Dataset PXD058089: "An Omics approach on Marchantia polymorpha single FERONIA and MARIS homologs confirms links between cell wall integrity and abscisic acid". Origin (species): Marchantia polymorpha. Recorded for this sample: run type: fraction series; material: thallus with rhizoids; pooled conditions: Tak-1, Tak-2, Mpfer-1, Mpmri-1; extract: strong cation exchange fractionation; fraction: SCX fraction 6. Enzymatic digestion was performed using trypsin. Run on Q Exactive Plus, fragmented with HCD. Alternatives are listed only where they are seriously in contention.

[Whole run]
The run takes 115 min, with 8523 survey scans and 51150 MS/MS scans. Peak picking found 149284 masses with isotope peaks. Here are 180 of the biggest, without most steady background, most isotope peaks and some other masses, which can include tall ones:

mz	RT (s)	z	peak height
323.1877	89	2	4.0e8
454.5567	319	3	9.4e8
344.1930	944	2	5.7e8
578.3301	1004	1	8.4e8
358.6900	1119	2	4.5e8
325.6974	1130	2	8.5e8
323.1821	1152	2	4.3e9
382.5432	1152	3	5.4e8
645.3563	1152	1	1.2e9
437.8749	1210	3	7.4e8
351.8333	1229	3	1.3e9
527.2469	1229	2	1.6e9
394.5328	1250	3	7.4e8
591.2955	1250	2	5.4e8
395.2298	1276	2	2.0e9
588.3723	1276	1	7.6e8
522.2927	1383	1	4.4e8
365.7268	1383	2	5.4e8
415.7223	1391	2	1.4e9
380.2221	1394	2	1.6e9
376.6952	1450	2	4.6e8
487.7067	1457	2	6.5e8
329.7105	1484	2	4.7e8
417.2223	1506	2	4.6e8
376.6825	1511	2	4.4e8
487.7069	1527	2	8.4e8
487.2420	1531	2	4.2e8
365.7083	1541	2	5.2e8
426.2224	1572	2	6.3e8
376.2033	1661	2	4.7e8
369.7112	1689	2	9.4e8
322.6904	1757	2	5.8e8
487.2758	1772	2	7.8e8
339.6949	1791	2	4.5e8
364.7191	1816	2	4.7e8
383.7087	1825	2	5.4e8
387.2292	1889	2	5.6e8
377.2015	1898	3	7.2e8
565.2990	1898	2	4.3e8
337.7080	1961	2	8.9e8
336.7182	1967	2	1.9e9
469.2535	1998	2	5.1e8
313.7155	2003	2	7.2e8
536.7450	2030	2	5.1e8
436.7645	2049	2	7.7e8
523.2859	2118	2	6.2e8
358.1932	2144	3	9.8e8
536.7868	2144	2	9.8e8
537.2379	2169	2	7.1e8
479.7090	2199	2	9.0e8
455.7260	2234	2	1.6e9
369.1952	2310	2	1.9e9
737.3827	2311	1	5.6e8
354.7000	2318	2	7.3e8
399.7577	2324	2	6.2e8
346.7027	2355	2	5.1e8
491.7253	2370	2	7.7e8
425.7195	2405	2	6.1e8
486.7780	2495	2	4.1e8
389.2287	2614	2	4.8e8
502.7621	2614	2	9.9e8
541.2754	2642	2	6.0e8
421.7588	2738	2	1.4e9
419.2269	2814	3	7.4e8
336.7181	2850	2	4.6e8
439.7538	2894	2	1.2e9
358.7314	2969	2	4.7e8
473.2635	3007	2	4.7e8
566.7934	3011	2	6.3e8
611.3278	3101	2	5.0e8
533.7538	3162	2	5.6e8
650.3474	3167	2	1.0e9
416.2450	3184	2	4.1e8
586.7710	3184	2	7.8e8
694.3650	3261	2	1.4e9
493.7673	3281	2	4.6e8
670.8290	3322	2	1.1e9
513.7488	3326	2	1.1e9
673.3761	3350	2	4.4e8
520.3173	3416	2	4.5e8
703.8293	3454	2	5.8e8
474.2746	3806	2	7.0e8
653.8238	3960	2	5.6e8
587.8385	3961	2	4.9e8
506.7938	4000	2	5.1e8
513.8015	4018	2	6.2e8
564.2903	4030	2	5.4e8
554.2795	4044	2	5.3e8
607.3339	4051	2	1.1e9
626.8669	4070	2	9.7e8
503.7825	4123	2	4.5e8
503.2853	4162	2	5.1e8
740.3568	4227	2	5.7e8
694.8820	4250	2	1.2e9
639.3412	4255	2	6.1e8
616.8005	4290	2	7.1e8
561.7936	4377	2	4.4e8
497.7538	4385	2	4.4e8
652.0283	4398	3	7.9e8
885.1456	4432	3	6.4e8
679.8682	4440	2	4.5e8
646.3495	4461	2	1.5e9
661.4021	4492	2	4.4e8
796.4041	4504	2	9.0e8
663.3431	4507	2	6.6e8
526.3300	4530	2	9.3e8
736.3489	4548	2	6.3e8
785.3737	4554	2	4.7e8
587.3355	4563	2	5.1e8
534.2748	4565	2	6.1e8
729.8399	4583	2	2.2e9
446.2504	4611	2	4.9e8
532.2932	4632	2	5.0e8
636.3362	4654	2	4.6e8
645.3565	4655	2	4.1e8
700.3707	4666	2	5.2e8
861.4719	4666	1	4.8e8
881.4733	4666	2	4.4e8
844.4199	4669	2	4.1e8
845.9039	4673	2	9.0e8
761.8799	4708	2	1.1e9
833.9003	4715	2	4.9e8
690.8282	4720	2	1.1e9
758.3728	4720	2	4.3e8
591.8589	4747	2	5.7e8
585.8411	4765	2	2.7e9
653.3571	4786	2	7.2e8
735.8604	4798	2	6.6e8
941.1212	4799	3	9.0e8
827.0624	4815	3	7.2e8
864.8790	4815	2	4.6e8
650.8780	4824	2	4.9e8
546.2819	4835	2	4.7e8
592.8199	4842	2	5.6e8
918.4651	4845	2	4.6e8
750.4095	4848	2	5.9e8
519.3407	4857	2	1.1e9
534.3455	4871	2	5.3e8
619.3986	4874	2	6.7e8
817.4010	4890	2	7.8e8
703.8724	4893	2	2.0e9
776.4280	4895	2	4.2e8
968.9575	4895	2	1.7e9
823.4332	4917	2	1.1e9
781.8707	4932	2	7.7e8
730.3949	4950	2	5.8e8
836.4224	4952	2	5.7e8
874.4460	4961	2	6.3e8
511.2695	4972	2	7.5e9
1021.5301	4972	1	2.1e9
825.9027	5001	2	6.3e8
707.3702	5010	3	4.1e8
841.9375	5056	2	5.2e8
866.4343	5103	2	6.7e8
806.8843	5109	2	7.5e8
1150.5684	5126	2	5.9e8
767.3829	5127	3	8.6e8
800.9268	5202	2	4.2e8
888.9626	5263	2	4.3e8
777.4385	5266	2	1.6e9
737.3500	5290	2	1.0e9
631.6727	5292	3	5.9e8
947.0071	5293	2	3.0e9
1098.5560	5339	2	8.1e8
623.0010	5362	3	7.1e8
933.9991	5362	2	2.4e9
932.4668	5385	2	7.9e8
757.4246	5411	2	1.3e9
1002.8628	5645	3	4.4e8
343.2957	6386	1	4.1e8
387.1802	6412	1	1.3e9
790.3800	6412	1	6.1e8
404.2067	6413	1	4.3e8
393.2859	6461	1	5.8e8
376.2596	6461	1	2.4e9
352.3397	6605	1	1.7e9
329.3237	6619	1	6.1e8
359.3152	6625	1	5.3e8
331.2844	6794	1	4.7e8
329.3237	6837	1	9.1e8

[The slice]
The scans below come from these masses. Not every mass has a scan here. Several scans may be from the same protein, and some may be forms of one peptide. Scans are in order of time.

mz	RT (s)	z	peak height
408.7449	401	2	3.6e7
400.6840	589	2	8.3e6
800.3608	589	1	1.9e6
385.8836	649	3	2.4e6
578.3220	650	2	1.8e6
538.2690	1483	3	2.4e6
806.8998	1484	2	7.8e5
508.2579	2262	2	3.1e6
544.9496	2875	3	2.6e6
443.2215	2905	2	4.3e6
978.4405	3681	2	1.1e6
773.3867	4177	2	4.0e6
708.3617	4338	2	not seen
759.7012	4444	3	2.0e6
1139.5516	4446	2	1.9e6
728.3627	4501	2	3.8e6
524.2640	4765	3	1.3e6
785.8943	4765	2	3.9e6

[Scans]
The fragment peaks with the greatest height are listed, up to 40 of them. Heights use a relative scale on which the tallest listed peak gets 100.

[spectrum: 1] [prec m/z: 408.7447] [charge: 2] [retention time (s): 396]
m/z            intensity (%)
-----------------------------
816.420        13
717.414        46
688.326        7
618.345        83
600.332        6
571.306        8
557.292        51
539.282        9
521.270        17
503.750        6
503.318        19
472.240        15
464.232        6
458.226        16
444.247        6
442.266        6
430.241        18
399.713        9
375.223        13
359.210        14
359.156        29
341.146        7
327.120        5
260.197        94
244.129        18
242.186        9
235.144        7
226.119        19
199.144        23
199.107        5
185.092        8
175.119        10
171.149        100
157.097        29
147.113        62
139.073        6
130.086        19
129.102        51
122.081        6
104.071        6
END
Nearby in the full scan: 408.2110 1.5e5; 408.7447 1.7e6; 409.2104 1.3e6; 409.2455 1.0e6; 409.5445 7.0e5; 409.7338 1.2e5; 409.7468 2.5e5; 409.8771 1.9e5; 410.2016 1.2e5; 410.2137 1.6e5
Peak identities: y1-H2O = 129.102 | y1-NH3 = 130.086 | y1 = 147.113 | a2 = 171.149 | b2 = 199.144 | y2-H2O = 242.186 | int(DK) = 244.129 | y2 = 260.197 | int(DKD) = 359.156 | y6^2 = 359.210 | y3 = 375.223 | b4 = 442.266 | int(VDKD) = 458.226 | int(DKDI) = 472.240 | y4 = 503.318 | b5-H2O = 539.282 | b5 = 557.292 | y5-H2O = 600.332 | y5 = 618.345 | y6 = 717.414
Candidates:
1. VVDKDIK	99%

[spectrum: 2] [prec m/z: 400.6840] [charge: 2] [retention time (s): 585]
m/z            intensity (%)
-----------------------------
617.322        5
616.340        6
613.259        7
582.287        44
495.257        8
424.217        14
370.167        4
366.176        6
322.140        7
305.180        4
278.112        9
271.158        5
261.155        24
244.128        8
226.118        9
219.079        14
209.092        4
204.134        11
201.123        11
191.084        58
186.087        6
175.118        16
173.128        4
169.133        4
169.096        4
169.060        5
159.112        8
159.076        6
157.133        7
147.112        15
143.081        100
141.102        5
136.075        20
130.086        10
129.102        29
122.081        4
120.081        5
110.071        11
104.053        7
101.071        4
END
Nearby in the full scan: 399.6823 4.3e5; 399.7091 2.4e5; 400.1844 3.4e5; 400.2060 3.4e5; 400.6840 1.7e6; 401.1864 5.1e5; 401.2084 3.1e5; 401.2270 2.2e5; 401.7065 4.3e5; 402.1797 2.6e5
Peak identities: immonium M = 104.053 | y1-H2O = 129.102 | y1-NH3 = 130.086 | immonium Y = 136.075 | y1 = 147.112 | int(SA) = 159.076 | a2 = 191.084 | b2 = 219.079 | y2-NH3 = 244.128 | y2 = 261.155 | int(YN) = 278.112 | int(SAY) = 322.140 | y3 = 424.217 | y4 = 495.257 | y5 = 582.287
Candidates:
1. SMSAYNK	99%

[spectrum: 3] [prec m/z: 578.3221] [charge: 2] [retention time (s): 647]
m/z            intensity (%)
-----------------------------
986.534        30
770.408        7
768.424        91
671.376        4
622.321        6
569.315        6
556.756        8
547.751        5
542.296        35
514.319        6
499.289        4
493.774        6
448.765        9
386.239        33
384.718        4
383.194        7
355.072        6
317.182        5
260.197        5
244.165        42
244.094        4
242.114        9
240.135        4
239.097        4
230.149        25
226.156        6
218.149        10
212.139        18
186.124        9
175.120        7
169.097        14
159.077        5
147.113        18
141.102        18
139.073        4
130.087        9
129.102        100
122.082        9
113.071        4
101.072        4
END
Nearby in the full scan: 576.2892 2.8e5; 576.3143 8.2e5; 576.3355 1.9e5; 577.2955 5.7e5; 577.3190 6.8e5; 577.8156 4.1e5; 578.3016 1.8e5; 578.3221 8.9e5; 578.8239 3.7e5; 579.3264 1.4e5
Peak identities: y1-H2O = 129.102 | y1-NH3 = 130.087 | int(PA-CO) = 141.102 | y1 = 147.113 | b2 = 159.077 | int(PA) = 169.097 | int(TK-H2O) = 212.139 | y2 = 218.149 | int(KP) = 226.156 | int(TK) = 230.149 | int(PAA) = 240.135 | b3-H2O = 242.114 | int(STK) = 317.182 | int(PGVE) = 383.194 | y8^2 = 384.718 | y4 = 386.239 | y9^2 = 448.765 | y10^2 = 499.289 | b6 = 542.296 | precursor-H2O^2 = 569.315 | y7 = 671.376 | y8 = 768.424 | b8 = 770.408
Candidates:
1. ASTKPGVEPAAK	99%

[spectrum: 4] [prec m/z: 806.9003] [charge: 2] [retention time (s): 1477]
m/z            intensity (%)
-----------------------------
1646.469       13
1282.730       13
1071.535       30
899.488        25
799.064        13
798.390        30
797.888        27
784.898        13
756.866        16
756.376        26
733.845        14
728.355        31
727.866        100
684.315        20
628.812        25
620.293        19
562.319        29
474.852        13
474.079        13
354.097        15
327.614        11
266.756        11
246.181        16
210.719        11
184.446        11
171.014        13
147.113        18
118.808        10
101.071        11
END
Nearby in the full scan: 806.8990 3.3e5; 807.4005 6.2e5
Peak identities: immonium Q = 101.071 | y1 = 147.113 | y2 = 246.181 | y5 = 562.319 | b13^2 = 620.293 | y12^2 = 628.812 | b14^2 = 684.315 | y14^2 = 727.866 | b15^2 = 733.845 | y15^2 = 756.376 | precursor-H2O^2 = 797.888 | precursor-NH3^2 = 798.390 | y8 = 899.488 | y10 = 1071.535
Candidates:
1. TGPTGQGDTHVSTQVK	99%

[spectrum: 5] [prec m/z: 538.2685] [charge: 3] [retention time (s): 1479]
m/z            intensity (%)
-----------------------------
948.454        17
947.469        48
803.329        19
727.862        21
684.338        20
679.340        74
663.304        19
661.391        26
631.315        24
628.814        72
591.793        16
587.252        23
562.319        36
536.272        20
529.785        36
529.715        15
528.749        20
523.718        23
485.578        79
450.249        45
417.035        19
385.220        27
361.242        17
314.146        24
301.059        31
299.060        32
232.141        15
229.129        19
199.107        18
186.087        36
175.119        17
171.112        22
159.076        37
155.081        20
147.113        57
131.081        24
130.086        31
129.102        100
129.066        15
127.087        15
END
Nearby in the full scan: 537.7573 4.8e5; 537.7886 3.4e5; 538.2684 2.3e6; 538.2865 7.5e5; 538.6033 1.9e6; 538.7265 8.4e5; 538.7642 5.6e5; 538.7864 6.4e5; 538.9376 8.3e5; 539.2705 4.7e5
Same neutral mass as scan 4, at another charge and at about the same time. The peaks in common include scan 4's y1, y5, y12^2 and y14^2.
Peak identities: y1-H2O = 129.102 | y1-NH3 = 130.086 | a2 = 131.081 | y1 = 147.113 | b2 = 159.076 | y8^2 = 450.249 | y14^3 = 485.578 | y10^2 = 536.272 | y5 = 562.319 | y11-NH3^2 = 591.793 | y12^2 = 628.814 | y6 = 661.391 | y13^2 = 679.340 | y14^2 = 727.862
Candidates:
1. TGPTGQGDTHVSTQVK	99%

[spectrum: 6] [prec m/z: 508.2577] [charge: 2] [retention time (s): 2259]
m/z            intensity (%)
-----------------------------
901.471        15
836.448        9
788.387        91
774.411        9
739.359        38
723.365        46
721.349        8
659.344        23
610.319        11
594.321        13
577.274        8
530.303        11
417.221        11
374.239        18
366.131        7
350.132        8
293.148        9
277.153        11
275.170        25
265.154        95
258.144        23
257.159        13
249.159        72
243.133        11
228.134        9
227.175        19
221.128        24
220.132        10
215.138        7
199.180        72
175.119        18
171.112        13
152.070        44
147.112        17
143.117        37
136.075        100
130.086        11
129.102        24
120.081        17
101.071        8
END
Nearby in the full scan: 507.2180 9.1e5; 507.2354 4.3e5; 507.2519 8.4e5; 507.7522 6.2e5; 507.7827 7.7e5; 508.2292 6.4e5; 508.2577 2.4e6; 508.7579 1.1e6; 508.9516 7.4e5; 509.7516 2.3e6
Peak identities: nothing assigned
Candidates: none found

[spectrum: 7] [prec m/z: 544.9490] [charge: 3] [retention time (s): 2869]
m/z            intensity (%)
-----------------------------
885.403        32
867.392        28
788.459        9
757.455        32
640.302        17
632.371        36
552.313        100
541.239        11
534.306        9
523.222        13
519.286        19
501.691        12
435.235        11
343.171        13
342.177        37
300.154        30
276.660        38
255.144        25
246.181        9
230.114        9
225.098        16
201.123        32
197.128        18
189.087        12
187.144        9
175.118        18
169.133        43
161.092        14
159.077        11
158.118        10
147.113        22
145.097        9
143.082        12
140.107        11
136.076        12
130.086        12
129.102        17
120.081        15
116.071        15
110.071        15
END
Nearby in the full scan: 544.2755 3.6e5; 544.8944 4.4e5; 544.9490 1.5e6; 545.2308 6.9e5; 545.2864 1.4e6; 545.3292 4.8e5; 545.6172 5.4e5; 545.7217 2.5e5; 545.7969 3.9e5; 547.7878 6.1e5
Peak identities: immonium H = 110.071 | int(SA) = 159.077 | a2 = 161.092 | int(PV-CO) = 169.133 | b2 = 189.087 | int(PV) = 197.128 | int(IS) = 201.123 | int(SH) = 225.098 | y2 = 255.144 | y5^2 = 276.660 | y3 = 342.177 | int(PISH) = 435.235 | b5-H2O = 523.222 | y5-H2O = 534.306 | b5 = 541.239 | y5 = 552.313 | b6 = 640.302 | b9-H2O = 867.392 | b9 = 885.403
Candidates:
1. STSQHVSSAPVPISHV	90%

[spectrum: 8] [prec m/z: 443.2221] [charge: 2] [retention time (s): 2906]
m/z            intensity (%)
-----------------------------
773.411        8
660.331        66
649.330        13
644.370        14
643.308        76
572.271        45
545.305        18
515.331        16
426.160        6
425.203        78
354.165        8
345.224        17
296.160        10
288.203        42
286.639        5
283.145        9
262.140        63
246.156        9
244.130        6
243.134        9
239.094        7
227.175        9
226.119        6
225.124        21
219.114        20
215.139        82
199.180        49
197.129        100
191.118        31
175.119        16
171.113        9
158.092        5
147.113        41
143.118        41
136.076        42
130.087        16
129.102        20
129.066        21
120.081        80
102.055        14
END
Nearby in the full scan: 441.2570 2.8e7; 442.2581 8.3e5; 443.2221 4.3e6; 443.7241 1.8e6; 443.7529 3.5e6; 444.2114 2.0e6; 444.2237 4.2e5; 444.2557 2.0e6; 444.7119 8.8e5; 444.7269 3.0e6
Peak identities: a1 = 102.055 | immonium F = 120.081 | y1-H2O = 129.102 | y1-NH3 = 130.087 | immonium Y = 136.076 | y1 = 147.113 | int(AF-CO) = 191.118 | a2 = 215.139 | int(AF) = 219.114 | b2-H2O = 225.124 | b2 = 243.134 | y2-H2O = 244.130 | y2 = 262.140 | y4^2 = 286.639 | b3-H2O = 296.160 | y3 = 425.203 | y4 = 572.271 | y5 = 643.308
Candidates:
1. EIAFYDK	99%

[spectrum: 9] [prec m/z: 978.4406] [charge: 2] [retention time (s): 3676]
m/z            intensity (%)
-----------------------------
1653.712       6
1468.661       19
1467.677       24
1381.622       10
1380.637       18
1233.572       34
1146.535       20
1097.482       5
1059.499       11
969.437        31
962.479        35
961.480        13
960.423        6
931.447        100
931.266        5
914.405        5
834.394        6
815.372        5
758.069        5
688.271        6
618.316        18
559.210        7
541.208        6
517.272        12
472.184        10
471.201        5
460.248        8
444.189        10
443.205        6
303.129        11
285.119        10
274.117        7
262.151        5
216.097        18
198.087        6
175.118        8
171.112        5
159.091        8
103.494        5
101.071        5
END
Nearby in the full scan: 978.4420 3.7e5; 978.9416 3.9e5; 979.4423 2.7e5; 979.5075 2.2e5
Peak identities: a1 = 101.071 | immonium W = 159.091 | y1 = 175.118 | b2-H2O = 198.087 | b2 = 216.097 | y2 = 262.151 | int(SW) = 274.117 | b3-H2O = 285.119 | b3 = 303.129 | y4 = 460.248 | b4-H2O = 471.201 | b4-NH3 = 472.184 | y5 = 517.272 | b5-NH3 = 559.210 | y6 = 618.316 | y8 = 834.394 | y17^2 = 914.405 | y9 = 931.447 | precursor-H2O^2 = 969.437 | y10 = 1059.499 | y11 = 1146.535 | y12 = 1233.572 | y13 = 1380.637 | y14 = 1467.677
Candidates:
1. QSSWSFSSQPSETGPTSR	99%

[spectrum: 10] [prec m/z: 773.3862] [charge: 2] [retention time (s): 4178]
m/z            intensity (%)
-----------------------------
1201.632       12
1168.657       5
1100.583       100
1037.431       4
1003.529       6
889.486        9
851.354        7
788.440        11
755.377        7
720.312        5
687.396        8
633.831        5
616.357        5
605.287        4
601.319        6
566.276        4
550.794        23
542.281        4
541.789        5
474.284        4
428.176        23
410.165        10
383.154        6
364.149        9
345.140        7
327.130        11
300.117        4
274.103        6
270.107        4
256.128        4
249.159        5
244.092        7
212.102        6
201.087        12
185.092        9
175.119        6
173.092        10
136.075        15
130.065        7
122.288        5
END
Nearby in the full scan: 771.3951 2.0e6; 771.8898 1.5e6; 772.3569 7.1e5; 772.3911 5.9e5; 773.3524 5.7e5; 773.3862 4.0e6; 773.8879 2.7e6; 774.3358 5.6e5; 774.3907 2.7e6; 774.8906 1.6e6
Peak identities: int(AT) = 173.092 | y1 = 175.119 | int(PN) = 212.102 | b3 = 244.092 | b4-H2O = 327.130 | b4 = 345.140 | b5-H2O = 428.176 | y3 = 474.284 | y10-H2O^2 = 541.789 | y10-NH3^2 = 542.281 | y10^2 = 550.794 | y11^2 = 601.319 | y5 = 616.357 | y6 = 687.396 | y7 = 788.440 | y8 = 889.486 | y9 = 1003.529 | y10 = 1100.583 | y11 = 1201.632
Candidates:
1. GDATTPNTTAAALWR	99%

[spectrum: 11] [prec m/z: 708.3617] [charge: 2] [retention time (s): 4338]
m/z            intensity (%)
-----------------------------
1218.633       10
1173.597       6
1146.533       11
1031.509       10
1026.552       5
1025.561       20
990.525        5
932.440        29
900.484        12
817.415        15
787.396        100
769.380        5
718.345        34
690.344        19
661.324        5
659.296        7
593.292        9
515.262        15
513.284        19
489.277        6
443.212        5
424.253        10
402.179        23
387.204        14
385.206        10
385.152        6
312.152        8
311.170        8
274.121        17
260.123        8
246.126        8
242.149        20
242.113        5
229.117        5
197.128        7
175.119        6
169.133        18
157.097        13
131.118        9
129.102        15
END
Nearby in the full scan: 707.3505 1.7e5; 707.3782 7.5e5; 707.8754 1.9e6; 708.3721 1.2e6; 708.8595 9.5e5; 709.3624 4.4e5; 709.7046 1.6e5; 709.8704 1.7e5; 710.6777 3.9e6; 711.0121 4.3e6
Peak identities: a2 = 129.102 | b2 = 157.097 | y1 = 175.119 | b4 = 385.206 | int(LDVD) = 443.212 | y4 = 489.277 | y6 = 661.324 | y7 = 718.345 | y8 = 817.415 | y9 = 932.440 | y10 = 1031.509 | y11 = 1146.533
Candidates:
1. GVLDVDVGGDSNIR	99%
Probable co-eluting peptide: LQC(cam)LIPPPEGYK/2 at m/z 707.88, with b2 = 242.149 | b3 = 402.179 | b4 = 515.262 | y5 = 593.292 | y6 = 690.344 | y7 = 787.396 | y8 = 900.484 | y10 = 1173.597

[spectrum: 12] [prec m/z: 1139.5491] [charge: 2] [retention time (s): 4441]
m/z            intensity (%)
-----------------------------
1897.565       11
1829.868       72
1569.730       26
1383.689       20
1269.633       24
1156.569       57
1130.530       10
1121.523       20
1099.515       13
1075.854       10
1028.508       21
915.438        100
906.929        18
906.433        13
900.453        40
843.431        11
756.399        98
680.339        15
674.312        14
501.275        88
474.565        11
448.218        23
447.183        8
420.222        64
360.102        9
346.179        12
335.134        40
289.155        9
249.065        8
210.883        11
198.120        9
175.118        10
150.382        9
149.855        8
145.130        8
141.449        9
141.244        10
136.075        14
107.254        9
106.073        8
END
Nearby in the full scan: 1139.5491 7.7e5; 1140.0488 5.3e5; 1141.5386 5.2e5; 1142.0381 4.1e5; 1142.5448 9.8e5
Peak identities: immonium Y = 136.075 | y1 = 175.118 | b4 = 335.134 | a5 = 420.222 | int(PYGE) = 447.183 | b5 = 448.218 | y4 = 501.275 | int(PYGENL) = 674.312 | y7 = 756.399 | y8 = 843.431 | y9 = 900.453 | y18-H2O^2 = 906.433 | y18-NH3^2 = 906.929 | y18^2 = 915.438 | y10 = 1028.508 | b11 = 1121.523 | precursor-NH3^2 = 1130.530 | y12 = 1156.569 | y13 = 1269.633 | y14 = 1383.689 | y18 = 1829.868
Candidates:
1. GGYGLPYGENLGAQGSPGTPQTR at M+1	99%

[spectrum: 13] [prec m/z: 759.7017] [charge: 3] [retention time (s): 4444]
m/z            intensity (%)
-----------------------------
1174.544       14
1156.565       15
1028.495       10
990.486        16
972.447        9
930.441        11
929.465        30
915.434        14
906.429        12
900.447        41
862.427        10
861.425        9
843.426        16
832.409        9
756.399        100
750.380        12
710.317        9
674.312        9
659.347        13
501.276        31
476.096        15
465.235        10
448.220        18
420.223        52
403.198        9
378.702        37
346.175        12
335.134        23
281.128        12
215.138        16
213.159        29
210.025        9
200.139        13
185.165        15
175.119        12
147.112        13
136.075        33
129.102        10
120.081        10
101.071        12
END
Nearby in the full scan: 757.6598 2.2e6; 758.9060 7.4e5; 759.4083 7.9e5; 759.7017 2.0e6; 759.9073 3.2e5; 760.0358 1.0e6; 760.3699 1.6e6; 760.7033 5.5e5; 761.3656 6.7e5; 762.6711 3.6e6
Peak identities: immonium Q = 101.071 | immonium Y = 136.075 | y1 = 175.119 | b4 = 335.134 | y7^2 = 378.702 | a5 = 420.223 | b5 = 448.220 | y4 = 501.276 | y6 = 659.347 | int(PYGENL) = 674.312 | y7 = 756.399 | y8 = 843.426 | y9 = 900.447 | y18-H2O^2 = 906.429 | y18^2 = 915.434 | y10 = 1028.495 | y12 = 1156.565
Candidates:
1. GGYGLPYGENLGAQGSPGTPQTR	90%

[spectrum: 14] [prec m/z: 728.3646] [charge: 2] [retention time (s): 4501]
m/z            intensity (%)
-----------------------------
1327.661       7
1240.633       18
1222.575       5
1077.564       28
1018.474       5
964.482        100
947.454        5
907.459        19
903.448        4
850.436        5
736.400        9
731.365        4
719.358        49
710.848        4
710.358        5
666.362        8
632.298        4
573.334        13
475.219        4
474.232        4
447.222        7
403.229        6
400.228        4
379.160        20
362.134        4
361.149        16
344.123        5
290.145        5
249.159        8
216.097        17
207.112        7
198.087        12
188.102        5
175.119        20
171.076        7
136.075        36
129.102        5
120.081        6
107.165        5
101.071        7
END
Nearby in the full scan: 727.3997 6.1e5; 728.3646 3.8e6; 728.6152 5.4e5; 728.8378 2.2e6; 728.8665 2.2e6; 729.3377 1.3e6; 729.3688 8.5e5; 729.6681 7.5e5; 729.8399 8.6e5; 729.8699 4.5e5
Peak identities: a1 = 101.071 | immonium Y = 136.075 | y1 = 175.119 | a2 = 188.102 | b2-H2O = 198.087 | b2 = 216.097 | y2 = 290.145 | b3-H2O = 361.149 | b3-NH3 = 362.134 | b3 = 379.160 | y3 = 403.229 | b4-H2O = 474.232 | b4-NH3 = 475.219 | y5 = 573.334 | precursor-H2O^2 = 719.358 | y6 = 736.400 | y7 = 850.436 | y8 = 907.459 | y9-NH3 = 947.454 | y9 = 964.482 | y10 = 1077.564 | y11 = 1240.633 | y12 = 1327.661
Candidates:
1. QSYIGGNYGLLDR	99%
Probable co-eluting peptide: SFGFDTAVEEAQR/2 at m/z 728.84, with y5 = 632.298 | y6 = 731.365 | y8 = 903.448 | y9 = 1018.474

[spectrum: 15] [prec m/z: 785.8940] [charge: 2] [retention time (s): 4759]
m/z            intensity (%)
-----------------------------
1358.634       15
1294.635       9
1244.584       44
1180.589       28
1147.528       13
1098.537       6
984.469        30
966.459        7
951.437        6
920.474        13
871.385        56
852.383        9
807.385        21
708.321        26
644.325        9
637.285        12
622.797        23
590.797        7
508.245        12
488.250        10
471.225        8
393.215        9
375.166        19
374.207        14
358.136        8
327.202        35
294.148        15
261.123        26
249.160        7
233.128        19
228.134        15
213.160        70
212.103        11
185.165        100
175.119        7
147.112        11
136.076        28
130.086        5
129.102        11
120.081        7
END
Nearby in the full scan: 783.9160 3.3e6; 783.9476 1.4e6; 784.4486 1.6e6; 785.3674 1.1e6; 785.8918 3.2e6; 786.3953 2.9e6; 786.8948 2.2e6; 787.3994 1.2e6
Peak identities: y1-H2O = 129.102 | y1-NH3 = 130.086 | immonium Y = 136.076 | y1 = 147.112 | a2 = 185.165 | int(NP) = 212.103 | b2 = 213.160 | int(IN) = 228.134 | int(PY-CO) = 233.128 | int(PY) = 261.123 | y2 = 294.148 | b3 = 327.202 | int(PYL) = 374.207 | int(NPY) = 375.166 | y3 = 393.215 | int(INPY) = 488.250 | y4 = 508.245 | y10-CH4SO^2 = 590.797 | y10^2 = 622.797 | y5 = 637.285 | y6-CH4SO = 644.325 | y6 = 708.321 | y7-CH4SO = 807.385 | y7 = 871.385 | y8-CH4SO = 920.474 | y8-H2O = 966.459 | y8 = 984.469 | y9 = 1147.528 | y10-CH4SO = 1180.589 | y10 = 1244.584 | y11-CH4SO = 1294.635 | y11 = 1358.634
Candidates:
1. VINPYLYAEDVM(ox)K	99%

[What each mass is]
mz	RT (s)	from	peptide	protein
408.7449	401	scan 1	VVDKDIK	HMG box domain-containing protein (A0A176VRX4)
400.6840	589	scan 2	SMSAYNK	HMG box domain-containing protein (A0A176VRX4)
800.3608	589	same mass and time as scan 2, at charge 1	SMSAYNK	HMG box domain-containing protein (A0A176VRX4)
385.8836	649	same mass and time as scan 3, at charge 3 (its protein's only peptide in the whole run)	ASTKPGVEPAAK	MBD domain-containing protein (A0A176WK12) (rests on one peptide)
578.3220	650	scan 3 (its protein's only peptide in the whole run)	ASTKPGVEPAAK	MBD domain-containing protein (A0A176WK12) (rests on one peptide)
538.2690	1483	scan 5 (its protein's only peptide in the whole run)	TGPTGQGDTHVSTQVK	non-specific serine/threonine protein kinase (A0A176VN33) (rests on one peptide)
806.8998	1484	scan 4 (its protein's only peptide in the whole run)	TGPTGQGDTHVSTQVK	non-specific serine/threonine protein kinase (A0A176VN33) (rests on one peptide)
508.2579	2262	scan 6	not assigned	-
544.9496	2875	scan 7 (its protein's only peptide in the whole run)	STSQHVSSAPVPISHV	Cationic amino acid transporter C-terminal domain-containing protein (A0A2R6WJT5) (rests on one peptide)
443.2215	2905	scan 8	EIAFYDK	Inositol polyphosphate multikinase (A0AAF6AT71)
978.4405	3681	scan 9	QSSWSFSSQPSETGPTSR	RRM Nup35-type domain-containing protein (A0A176VRB3)
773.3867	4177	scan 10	GDATTPNTTAAALWR	RRM Nup35-type domain-containing protein (A0A176VRB3)
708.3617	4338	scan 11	GVLDVDVGGDSNIR	Beta-glucuronidase C-terminal domain-containing protein (A0A176VIG2)
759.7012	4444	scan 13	GGYGLPYGENLGAQGSPGTPQTR	RRM Nup35-type domain-containing protein (A0A176VRB3)
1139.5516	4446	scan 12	GGYGLPYGENLGAQGSPGTPQTR at M+1	RRM Nup35-type domain-containing protein (A0A176VRB3)
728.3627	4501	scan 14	QSYIGGNYGLLDR	Beta-glucuronidase C-terminal domain-containing protein (A0A176VIG2)
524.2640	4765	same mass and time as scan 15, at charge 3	VINPYLYAEDVM(ox)K	Beta-glucuronidase C-terminal domain-containing protein (A0A176VIG2)
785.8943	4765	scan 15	VINPYLYAEDVM(ox)K	Beta-glucuronidase C-terminal domain-containing protein (A0A176VIG2)

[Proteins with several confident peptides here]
- Scans 1 and 2: 2 peptides of HMG box domain-containing protein (AXG93_777s1140, A0A176VRX4). These scans cover residues 23-29 and 123-129 of its 173 residues.
- Scans 9, 10, 12 and 13: 3 peptides of RRM Nup35-type domain-containing protein (AXG93_4703s1020, A0A176VRB3). These scans cover residues 149-163, 221-243 and 425-442 of its 465 residues.
- Scans 11, 14 and 15: 3 peptides of Beta-glucuronidase C-terminal domain-containing protein (AXG93_154s2040, A0A176VIG2). These scans cover residues 212-224, 364-376 and 398-411 of its 523 residues.